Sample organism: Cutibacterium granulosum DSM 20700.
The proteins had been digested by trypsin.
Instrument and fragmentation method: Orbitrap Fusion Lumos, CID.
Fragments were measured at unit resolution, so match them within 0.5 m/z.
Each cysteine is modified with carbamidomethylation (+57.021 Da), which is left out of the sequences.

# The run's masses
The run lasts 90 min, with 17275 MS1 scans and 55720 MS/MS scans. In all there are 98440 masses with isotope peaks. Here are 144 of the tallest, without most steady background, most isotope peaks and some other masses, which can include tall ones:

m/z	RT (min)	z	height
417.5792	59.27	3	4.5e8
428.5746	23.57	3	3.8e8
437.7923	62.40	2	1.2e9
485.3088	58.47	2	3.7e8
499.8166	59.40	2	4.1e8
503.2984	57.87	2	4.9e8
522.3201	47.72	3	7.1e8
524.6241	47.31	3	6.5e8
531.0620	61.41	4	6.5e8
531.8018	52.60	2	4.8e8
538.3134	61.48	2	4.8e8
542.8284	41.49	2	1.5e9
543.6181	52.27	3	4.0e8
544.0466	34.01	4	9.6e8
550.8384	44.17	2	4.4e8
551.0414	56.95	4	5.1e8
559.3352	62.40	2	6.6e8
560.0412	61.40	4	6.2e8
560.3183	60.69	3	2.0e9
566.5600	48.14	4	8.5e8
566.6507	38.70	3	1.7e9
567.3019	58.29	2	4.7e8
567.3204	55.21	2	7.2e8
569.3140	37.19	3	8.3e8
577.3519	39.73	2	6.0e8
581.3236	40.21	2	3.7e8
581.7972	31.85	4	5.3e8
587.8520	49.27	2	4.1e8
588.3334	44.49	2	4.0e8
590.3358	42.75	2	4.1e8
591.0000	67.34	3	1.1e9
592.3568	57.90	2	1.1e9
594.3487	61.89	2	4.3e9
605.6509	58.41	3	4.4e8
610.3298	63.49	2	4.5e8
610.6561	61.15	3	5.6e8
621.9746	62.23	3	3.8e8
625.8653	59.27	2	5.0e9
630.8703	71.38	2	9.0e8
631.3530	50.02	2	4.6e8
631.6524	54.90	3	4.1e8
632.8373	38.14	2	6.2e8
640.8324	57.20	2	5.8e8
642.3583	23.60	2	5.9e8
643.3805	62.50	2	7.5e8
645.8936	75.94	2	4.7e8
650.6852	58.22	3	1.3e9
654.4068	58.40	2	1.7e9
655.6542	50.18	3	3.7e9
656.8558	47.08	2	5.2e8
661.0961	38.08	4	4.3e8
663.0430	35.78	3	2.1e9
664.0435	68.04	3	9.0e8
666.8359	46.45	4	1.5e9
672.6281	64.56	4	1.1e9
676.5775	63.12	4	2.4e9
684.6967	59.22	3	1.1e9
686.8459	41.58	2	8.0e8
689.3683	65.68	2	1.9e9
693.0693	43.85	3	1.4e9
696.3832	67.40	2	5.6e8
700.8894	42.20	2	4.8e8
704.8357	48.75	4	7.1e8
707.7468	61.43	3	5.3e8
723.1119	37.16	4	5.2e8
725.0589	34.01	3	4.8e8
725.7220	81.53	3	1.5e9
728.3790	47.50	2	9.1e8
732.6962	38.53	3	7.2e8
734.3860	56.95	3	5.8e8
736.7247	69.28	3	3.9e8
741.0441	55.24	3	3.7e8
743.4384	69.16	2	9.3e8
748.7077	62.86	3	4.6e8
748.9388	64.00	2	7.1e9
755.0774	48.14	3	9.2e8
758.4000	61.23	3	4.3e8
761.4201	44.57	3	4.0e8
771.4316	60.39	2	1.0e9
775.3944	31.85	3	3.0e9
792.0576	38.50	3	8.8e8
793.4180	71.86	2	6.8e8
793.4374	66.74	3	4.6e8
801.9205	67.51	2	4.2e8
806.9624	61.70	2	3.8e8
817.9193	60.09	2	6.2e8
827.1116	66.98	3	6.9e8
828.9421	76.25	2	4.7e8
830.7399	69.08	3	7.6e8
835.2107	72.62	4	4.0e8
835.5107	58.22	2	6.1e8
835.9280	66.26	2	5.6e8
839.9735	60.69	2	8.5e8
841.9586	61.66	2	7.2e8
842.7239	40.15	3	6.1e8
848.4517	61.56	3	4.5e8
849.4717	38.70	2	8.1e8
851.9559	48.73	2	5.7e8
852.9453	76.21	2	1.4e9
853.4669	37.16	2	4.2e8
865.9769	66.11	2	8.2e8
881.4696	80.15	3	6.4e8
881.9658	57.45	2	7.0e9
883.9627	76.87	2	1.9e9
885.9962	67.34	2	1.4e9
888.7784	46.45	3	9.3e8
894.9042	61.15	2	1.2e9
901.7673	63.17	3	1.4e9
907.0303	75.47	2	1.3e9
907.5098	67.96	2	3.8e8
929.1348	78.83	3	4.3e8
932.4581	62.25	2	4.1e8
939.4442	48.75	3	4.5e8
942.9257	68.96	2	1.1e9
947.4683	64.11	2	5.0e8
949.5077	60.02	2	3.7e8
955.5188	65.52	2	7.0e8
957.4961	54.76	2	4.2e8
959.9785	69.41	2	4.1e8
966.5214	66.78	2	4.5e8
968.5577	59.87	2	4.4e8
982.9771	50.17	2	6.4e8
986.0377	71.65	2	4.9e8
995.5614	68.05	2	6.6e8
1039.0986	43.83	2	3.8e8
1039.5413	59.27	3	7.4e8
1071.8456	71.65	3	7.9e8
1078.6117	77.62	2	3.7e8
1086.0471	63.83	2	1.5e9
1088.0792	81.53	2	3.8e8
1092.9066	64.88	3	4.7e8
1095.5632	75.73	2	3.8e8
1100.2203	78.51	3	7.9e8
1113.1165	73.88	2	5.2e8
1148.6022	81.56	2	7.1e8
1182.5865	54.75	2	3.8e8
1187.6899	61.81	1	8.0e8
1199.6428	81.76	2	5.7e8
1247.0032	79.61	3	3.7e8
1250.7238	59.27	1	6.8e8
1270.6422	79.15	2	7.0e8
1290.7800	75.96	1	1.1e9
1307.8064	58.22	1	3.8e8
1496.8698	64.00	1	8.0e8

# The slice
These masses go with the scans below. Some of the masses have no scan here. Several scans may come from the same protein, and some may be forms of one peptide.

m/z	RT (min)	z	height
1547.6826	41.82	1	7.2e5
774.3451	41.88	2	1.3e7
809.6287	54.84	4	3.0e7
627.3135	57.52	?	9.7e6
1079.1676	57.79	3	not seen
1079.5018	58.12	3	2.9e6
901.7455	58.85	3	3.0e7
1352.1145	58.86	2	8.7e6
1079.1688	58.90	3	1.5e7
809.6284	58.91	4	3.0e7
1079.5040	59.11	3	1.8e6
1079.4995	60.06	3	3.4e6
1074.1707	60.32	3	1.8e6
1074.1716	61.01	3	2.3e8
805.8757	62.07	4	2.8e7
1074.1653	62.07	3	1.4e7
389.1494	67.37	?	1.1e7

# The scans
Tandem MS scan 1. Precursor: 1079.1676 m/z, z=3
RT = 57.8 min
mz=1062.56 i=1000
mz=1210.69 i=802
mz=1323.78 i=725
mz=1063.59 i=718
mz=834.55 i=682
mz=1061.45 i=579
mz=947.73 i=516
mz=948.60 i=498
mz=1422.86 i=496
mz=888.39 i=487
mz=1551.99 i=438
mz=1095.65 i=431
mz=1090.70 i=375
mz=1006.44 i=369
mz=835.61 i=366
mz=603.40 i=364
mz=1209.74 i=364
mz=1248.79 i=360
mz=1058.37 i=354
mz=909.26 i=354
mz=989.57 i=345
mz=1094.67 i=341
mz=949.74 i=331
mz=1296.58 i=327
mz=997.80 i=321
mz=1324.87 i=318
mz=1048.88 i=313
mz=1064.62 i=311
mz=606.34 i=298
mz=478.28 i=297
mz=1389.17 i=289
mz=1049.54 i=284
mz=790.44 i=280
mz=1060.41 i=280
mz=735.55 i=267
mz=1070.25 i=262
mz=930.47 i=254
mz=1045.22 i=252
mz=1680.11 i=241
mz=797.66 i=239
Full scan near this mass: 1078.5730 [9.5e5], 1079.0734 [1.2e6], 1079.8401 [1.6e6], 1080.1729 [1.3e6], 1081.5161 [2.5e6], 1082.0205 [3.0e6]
Peak annotations: y9 1060.41 | y11 +HV 1296.58 | y18++ 1048.88 | y26+++ 997.80 | b24+++ 930.47
First choice: MNVDTDTQYAFSRPVVDHVM[+15.9949]TNYSGMLK
Conf.: 0.40
Not ruled out: MNVDTDTQYAFSRPVVDHVMTNYSGM[+15.9949]LK, probability 0.15; another sequence or form, probability 0.45

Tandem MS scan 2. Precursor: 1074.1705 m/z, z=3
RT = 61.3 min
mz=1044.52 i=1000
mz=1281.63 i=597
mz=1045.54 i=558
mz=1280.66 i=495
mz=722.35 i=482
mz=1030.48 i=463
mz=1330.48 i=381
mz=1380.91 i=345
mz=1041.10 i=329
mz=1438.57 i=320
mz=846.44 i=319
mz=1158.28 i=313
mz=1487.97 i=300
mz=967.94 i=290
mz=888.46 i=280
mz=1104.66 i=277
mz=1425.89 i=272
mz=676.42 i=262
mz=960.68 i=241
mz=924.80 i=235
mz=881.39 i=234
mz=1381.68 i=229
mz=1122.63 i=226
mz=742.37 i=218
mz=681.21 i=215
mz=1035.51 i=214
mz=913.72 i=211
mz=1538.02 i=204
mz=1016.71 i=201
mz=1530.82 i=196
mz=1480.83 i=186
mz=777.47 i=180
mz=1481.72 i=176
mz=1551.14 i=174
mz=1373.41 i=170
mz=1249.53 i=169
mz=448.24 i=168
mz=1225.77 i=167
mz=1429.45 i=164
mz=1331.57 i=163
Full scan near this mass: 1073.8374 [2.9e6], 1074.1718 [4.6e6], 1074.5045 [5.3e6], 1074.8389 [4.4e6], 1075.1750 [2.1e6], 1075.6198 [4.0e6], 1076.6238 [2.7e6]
Peak annotations: y4 448.24 | y9 1044.52 | y11 +HV 1280.66 | y17++ 967.94 | y18++ +F 1041.10 | y20++ +YA 1158.28 | y23++ +DTQ 1330.48 | y24++ +T 1380.91 | y25++ +D 1438.57 | y26++ +V 1487.97 | b6 676.42 | b7 +T 777.47 | b12 1373.41 | b26++ 1480.83 | y25-H2O++ 1429.45 | b8-NH3 888.46 | b10-NH3 1122.63 | y9 iso1 1045.54
First choice: MNVDTDTQYAFSRPVVDHVMTNYSGMLK isolated at M+1
Conf.: 0.45
Not ruled out: MNVDTDTQYAFSRPVVDHVMTN[+0.9840]YSGMLK, probability 0.20; MNVDTDTQ[+0.9840]YAFSRPVVDHVMTNYSGMLK, probability 0.15; another sequence or form, probability 0.20

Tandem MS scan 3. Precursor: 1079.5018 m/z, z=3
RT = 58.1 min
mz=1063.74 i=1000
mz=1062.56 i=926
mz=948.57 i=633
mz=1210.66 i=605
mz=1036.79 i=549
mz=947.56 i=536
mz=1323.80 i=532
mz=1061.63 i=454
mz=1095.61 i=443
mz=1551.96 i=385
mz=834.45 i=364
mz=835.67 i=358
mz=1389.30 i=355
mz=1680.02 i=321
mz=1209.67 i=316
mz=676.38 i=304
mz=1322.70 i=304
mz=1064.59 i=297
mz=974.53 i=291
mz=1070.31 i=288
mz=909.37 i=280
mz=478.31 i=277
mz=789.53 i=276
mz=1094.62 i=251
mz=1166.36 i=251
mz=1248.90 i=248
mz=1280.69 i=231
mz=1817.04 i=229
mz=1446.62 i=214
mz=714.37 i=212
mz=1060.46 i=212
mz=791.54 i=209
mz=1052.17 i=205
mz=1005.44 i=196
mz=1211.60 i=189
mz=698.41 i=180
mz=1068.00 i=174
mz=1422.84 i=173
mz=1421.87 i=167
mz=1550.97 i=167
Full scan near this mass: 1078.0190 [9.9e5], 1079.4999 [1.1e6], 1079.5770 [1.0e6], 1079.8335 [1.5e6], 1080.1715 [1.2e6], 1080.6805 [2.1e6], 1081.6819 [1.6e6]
Peak annotations: y6 698.41 | y9 +M[+15.9949]TN 1060.46 | y20++ 1166.36 | y22++ +TQ 1280.69 | y25++ +DTD 1446.62 | b6 676.38
First choice: MNVDTDTQYAFSRPVVDHVM[+15.9949]TNYSGMLK isolated at M+1
Conf.: 0.25
Not ruled out: MNVDTDTQYAFSRPVVDHVM[+15.9949]TN[+0.9840]YSGMLK, probability 0.20; MNVDTDTQYAFSRPVVDHVMTN[+0.9840]YSGM[+15.9949]LK, probability 0.15; MNVDTDTQ[+0.9840]YAFSRPVVDHVM[+15.9949]TNYSGMLK, probability 0.05; another sequence or form, probability 0.35

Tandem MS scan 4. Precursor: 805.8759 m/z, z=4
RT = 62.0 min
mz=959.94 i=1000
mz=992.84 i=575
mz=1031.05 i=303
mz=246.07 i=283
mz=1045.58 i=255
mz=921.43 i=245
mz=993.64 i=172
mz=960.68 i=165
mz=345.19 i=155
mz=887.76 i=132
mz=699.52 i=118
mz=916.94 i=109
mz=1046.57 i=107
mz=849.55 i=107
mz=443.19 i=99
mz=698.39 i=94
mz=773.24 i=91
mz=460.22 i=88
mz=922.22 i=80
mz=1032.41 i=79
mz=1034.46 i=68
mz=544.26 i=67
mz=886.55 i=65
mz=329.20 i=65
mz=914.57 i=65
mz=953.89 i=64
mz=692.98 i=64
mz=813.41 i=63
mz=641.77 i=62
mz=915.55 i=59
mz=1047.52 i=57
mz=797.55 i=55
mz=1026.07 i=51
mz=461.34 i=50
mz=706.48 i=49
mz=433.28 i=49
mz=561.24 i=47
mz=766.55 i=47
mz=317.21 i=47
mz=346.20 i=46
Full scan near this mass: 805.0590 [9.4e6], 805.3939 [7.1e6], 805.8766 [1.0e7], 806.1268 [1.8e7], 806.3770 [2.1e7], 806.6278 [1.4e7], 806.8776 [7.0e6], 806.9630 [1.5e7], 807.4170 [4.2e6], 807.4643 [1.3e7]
Peak annotations: y6 698.39 | y7 +N[+0.9840] 813.41 | y8 +T 914.57 | y9 +M 1045.58 | y23+++ 887.76 | y24+++ +T 921.43 | y25+++ +D 959.94 | y26+++ +V 992.84 | b2 +MN 246.07 | b3 +V 345.19 | b4 +D 460.22 | b5 +T 561.24 | b4-NH3 443.19 | b5-NH3 544.26 | a3 317.21 | y9 iso1 1046.57
First choice: MNVDTDTQYAFSRPVVDHVMTN[+0.9840]YSGMLK
Conf.: 0.85
Not ruled out: another sequence or form, probability 0.15

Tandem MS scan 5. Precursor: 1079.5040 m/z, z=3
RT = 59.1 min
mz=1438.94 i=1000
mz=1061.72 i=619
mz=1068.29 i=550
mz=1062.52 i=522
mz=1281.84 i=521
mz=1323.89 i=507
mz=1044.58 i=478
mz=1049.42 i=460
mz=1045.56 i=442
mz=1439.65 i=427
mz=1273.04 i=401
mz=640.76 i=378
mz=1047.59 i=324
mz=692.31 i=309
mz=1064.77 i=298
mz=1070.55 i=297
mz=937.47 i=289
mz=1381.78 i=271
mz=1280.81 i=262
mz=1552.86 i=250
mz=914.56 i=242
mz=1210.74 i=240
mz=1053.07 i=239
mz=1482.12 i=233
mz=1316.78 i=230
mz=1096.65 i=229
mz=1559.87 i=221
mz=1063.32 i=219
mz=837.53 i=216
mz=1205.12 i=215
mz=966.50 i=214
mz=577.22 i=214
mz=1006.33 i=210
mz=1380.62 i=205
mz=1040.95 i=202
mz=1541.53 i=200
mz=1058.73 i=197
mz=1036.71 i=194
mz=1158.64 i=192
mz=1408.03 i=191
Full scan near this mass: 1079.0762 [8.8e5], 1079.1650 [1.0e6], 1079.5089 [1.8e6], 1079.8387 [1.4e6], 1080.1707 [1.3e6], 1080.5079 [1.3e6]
Peak annotations: y9 1044.58 | y11 +HV 1280.81 | y18++ 1040.95 | y22++ 1273.04 | y24++ +TD 1380.62 | b5 577.22 | b6 +D 692.31 | b19++ 1096.65
First choice: M[+15.9949]NVDTDTQYAFSRPVVDHVMTNYSGMLK isolated at M+1
Conf.: 0.35
Not ruled out: another sequence or form, probability 0.65

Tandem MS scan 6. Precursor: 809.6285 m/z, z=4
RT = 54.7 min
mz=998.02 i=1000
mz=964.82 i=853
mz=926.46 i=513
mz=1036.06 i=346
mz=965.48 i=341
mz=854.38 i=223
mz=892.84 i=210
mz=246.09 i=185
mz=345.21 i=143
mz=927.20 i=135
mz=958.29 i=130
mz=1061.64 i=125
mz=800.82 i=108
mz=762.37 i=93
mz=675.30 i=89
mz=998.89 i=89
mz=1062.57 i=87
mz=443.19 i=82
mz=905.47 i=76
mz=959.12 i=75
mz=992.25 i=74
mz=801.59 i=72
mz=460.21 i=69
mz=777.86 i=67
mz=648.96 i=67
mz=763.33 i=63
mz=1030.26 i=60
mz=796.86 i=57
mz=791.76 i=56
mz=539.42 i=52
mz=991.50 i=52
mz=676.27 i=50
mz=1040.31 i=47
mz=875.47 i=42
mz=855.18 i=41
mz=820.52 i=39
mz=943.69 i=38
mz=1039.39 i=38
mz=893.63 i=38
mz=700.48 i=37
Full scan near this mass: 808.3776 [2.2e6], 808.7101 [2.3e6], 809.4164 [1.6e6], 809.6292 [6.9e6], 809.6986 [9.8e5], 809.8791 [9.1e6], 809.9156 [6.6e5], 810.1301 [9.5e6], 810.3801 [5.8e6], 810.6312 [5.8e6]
Against scan 4, the neutral mass is about 15.01 Da heavier. Shared peaks include scan 4's b2, b3 and b4. Moved by the same mass, divided by the ion's charge: scan 4's y23+++ to 892.84, y24+++ to 926.46, y25+++ to 964.82.
Peak annotations: y11++ 648.96 | y20+++ 777.86 | y23+++ +DTQ 892.84 | y24+++ +T 926.46 | y25+++ +D 964.82 | b2 +MN 246.09 | b3 +V 345.21 | b4 +D 460.21 | b8 905.47 | b4-NH3 443.19
First choice: MNVDTDTQYAFSRPVVDHVM[+15.9949]TNYSGMLK
Conf.: 0.55
Not ruled out: MNVDTDTQYAFSRPVVDHVMTNYSGM[+15.9949]LK, probability 0.35

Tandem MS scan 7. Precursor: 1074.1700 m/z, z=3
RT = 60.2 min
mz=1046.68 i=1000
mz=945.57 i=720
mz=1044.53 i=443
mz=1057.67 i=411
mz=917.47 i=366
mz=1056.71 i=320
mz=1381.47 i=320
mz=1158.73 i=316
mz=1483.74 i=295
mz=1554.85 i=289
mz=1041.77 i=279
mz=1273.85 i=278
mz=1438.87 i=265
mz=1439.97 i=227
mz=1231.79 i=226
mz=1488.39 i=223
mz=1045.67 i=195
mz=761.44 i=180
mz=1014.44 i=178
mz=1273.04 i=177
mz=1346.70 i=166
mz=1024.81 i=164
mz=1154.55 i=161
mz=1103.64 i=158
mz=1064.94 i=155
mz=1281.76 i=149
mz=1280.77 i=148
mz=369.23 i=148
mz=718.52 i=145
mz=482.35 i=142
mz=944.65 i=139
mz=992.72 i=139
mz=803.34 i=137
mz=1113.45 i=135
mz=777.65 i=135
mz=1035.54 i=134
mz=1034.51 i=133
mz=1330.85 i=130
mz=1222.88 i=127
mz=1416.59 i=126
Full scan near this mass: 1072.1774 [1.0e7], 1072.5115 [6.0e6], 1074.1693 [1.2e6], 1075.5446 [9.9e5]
Peak annotations: none made
First choice: no confident match

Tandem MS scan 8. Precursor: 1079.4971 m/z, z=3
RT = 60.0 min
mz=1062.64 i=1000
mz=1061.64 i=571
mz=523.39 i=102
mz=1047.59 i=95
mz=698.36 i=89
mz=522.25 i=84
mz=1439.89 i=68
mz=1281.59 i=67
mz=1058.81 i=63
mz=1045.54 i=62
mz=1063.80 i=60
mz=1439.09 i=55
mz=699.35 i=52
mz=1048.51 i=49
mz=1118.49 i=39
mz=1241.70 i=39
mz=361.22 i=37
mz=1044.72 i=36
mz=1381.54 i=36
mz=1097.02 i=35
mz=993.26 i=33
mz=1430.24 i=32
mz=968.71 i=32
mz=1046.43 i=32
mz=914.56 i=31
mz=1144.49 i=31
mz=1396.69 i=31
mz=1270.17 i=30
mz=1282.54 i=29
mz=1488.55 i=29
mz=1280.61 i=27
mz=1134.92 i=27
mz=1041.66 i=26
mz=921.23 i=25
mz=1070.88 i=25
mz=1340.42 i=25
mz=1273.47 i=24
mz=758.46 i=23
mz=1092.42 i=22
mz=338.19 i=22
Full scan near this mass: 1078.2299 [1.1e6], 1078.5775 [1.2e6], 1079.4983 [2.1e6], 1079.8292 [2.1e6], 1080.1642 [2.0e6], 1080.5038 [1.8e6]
Against scan 4, this peptide measures about 15.99 Da heavier. Recurring here: scan 4's y6, y8 and y9. Moved by the same mass: that scan's b3 to 361.22.
Peak annotations: y6 698.36 | y8 +TN[+0.9840] 914.56 | y9 +M 1045.54 | y9++ 523.39 | y10 +V 1144.49 | y11 +H 1281.59 | y12 +D 1396.69 | y18++ 1041.66 | y26++ 1488.55 | b3 +M[+15.9949]NV 361.22 | b22++ 1270.17 | y6 iso1 699.35 | y9 iso1 1046.43 | y11 iso1 1282.54
First choice: M[+15.9949]NVDTDTQYAFSRPVVDHVMTN[+0.9840]YSGMLK
Conf.: 0.85
Not ruled out: another sequence or form, probability 0.15

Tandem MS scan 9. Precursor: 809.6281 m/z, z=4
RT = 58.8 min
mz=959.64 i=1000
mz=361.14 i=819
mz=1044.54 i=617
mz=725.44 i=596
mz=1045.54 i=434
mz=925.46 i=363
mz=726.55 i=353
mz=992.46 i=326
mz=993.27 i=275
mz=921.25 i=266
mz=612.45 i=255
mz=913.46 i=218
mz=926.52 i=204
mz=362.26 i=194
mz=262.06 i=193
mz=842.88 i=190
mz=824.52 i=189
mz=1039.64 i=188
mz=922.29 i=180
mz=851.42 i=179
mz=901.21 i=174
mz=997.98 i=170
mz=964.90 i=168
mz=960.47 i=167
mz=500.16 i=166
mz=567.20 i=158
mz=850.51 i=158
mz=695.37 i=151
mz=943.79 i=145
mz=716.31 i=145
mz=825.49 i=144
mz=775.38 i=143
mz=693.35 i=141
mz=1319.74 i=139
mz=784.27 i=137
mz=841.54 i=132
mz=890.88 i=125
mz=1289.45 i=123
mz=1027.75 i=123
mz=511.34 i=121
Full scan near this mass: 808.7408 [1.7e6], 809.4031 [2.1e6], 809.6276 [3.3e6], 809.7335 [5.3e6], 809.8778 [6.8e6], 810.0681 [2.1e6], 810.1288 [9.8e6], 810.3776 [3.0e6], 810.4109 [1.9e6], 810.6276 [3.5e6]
Peak annotations: y8 913.46 | y9 +M 1044.54 | y26+++ 992.46 | b2 +M[+15.9949]N 262.06 | b3 +V 361.14 | b12++ 695.37 | b23+++ 901.21 | b20+++ or b7-H2O 775.38 | b8 or b16++ 921.25 | b3 iso1 362.26 | y9 iso1 1045.54
First choice: M[+15.9949]NVDTDTQYAFSRPVVDHVMTNYSGMLK
Conf.: 0.90

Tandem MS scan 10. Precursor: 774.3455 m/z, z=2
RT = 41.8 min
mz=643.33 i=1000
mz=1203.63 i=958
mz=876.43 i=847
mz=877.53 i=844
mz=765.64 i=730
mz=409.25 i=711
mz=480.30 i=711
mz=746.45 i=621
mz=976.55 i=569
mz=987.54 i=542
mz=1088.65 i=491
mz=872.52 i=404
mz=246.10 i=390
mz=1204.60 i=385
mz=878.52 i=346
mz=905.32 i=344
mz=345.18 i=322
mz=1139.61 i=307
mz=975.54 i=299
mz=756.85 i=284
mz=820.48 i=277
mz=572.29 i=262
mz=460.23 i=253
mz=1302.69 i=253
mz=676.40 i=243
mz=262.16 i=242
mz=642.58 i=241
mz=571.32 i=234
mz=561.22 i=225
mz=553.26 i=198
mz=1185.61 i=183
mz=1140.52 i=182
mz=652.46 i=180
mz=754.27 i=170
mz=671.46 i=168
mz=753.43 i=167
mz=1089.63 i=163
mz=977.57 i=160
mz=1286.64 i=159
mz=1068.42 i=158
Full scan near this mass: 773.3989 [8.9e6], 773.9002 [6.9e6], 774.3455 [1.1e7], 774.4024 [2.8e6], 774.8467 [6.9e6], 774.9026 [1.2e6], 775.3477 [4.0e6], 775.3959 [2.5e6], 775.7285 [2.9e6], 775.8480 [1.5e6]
Relative to scan 4, the neutral mass is about 1672.80 Da lighter. Recurring here: that scan's b2, b3, b4 and b5.
Peak annotations: y2 +SR 262.16 | y3 +F 409.25 | y4 +A 480.30 | y5 +Y 643.33 | y7 +TQ 872.52 | y8 +D 987.54 | y9 +T 1088.65 | y10 +D 1203.63 | y11 +V 1302.69 | b2 +MN 246.10 | b3 +V 345.18 | b4 +D 460.23 | b5 +T 561.22 | b6 +D 676.40 | b8 +TQ 905.32 | b9 +Y 1068.42 | b10 +A 1139.61 | b11 +F 1286.64 | y6-H2O 753.43 | y10-H2O 1185.61 | parent-H2O++ 765.64 | y9 iso1 1089.63 | b10 iso1 1140.52 | y10 iso1 1204.60
First choice: MNVDTDTQYAFSR
Conf.: 0.99

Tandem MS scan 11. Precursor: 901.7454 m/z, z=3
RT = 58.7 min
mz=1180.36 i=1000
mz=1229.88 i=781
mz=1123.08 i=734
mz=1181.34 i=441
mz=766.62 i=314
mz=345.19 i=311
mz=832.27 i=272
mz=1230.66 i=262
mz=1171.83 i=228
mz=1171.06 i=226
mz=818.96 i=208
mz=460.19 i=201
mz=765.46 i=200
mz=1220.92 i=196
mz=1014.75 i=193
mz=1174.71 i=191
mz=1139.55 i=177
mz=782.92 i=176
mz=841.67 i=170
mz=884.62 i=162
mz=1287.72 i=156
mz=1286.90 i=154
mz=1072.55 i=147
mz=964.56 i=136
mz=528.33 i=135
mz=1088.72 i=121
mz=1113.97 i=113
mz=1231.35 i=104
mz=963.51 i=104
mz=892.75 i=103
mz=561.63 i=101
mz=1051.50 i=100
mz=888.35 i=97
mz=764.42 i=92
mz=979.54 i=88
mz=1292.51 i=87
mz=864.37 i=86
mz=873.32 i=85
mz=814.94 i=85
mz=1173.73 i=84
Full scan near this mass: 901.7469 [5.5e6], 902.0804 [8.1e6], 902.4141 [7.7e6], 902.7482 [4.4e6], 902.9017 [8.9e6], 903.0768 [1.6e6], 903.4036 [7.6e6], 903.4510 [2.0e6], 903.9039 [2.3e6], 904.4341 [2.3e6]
Against scan 10, the neutral mass is about 1155.54 Da heavier. The peaks in common include that scan's b3, b4 and b10.
Peak annotations: y4 528.33 | y6 +HV 764.42 | y10 1174.71 | y13++ +FSR 782.92 | y17++ 1014.75 | y20++ +DTD 1180.36 | y21++ +V 1229.88 | y22++ +N 1286.90 | b3 +MNV 345.19 | b4 +D 460.19 | b10 1139.55 | b13++ +FSR 765.46 | b19++ 1088.72 | b22+++ +MTN 841.67 | b8-NH3 888.35 | b9-NH3 1051.50
First choice: MNVDTDTQYAFSRPVVDHVMTNY
Conf.: 0.99

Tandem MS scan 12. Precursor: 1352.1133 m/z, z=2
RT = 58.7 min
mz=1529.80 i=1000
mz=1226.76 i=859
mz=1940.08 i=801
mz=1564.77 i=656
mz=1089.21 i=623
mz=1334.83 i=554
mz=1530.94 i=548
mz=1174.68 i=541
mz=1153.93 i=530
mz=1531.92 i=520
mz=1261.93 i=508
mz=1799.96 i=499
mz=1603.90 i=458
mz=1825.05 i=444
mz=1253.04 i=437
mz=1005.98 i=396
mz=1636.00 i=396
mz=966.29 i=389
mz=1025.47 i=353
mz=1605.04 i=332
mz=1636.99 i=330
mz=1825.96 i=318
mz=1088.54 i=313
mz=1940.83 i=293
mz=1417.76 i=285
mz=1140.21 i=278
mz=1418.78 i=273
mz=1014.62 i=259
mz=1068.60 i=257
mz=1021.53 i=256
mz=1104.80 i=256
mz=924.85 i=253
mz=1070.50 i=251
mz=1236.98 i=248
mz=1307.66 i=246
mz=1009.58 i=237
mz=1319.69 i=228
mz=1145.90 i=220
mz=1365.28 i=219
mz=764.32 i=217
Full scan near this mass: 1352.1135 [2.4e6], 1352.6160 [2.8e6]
Same neutral mass as scan 11, in a different charge state and at about the same time. The peaks in common include scan 11's y6, y10 and y17++.
Peak annotations: y6 764.32 | y10 1174.68 | y12 +SR 1417.76 | y13 +F 1564.77 | y14 +A 1636.00 | y17++ +TQY 1014.62 | b9 1068.60 | b13 1529.80 | b16 +PVV 1825.05 | b17 +D 1940.08 | b22++ 1261.93 | y12 iso1 1418.78 | b13 iso1 1530.94 | y14 iso1 1636.99 | b16 iso1 1825.96
First choice: MNVDTDTQYAFSRPVVDHVMTNY
Conf.: 0.90

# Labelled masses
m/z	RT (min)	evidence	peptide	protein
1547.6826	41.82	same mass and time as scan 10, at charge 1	MNVDTDTQYAFSR	Fructose-bisphosphate aldolase (U1GFN0)
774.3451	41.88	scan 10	MNVDTDTQYAFSR	Fructose-bisphosphate aldolase (U1GFN0)
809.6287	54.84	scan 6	MNVDTDTQYAFSRPVVDHVM[+15.9949]TNYSGMLK (site uncertain)	Fructose-bisphosphate aldolase (U1GFN0)
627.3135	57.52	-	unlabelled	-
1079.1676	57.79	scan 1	MNVDTDTQYAFSRPVVDHVM[+15.9949]TNYSGMLK (only a guess)	Fructose-bisphosphate aldolase (U1GFN0), if the peptide is right
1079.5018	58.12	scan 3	MNVDTDTQYAFSRPVVDHVM[+15.9949]TNYSGMLK isolated at M+1 (only a guess)	Fructose-bisphosphate aldolase (U1GFN0), if the peptide is right
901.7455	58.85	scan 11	MNVDTDTQYAFSRPVVDHVMTNY	Fructose-bisphosphate aldolase (U1GFN0)
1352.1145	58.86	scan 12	MNVDTDTQYAFSRPVVDHVMTNY	Fructose-bisphosphate aldolase (U1GFN0)
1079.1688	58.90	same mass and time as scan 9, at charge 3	M[+15.9949]NVDTDTQYAFSRPVVDHVMTNYSGMLK	Fructose-bisphosphate aldolase (U1GFN0)
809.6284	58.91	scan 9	M[+15.9949]NVDTDTQYAFSRPVVDHVMTNYSGMLK	Fructose-bisphosphate aldolase (U1GFN0)
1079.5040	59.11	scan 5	M[+15.9949]NVDTDTQYAFSRPVVDHVMTNYSGMLK isolated at M+1 (only a guess)	Fructose-bisphosphate aldolase (U1GFN0), if the peptide is right
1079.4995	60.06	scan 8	M[+15.9949]NVDTDTQYAFSRPVVDHVMTN[+0.9840]YSGMLK	Fructose-bisphosphate aldolase (U1GFN0)
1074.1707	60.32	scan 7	unlabelled	-
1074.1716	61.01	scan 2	MNVDTDTQYAFSRPVVDHVMTNYSGMLK isolated at M+1 (only a guess)	Fructose-bisphosphate aldolase (U1GFN0), if the peptide is right
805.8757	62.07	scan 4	MNVDTDTQYAFSRPVVDHVMTN[+0.9840]YSGMLK	Fructose-bisphosphate aldolase (U1GFN0)
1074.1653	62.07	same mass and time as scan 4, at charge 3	MNVDTDTQYAFSRPVVDHVMTN[+0.9840]YSGMLK	Fructose-bisphosphate aldolase (U1GFN0)
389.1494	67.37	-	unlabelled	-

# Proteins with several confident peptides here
- Scans 4, 6, 8, 9, 10, 11 and 12: 3 peptides of Fructose-bisphosphate aldolase (H641_04568, U1GFN0). These scans cover residues 270-297 of its 341 residues. Scans 1, 2, 3 and 5 may belong here too.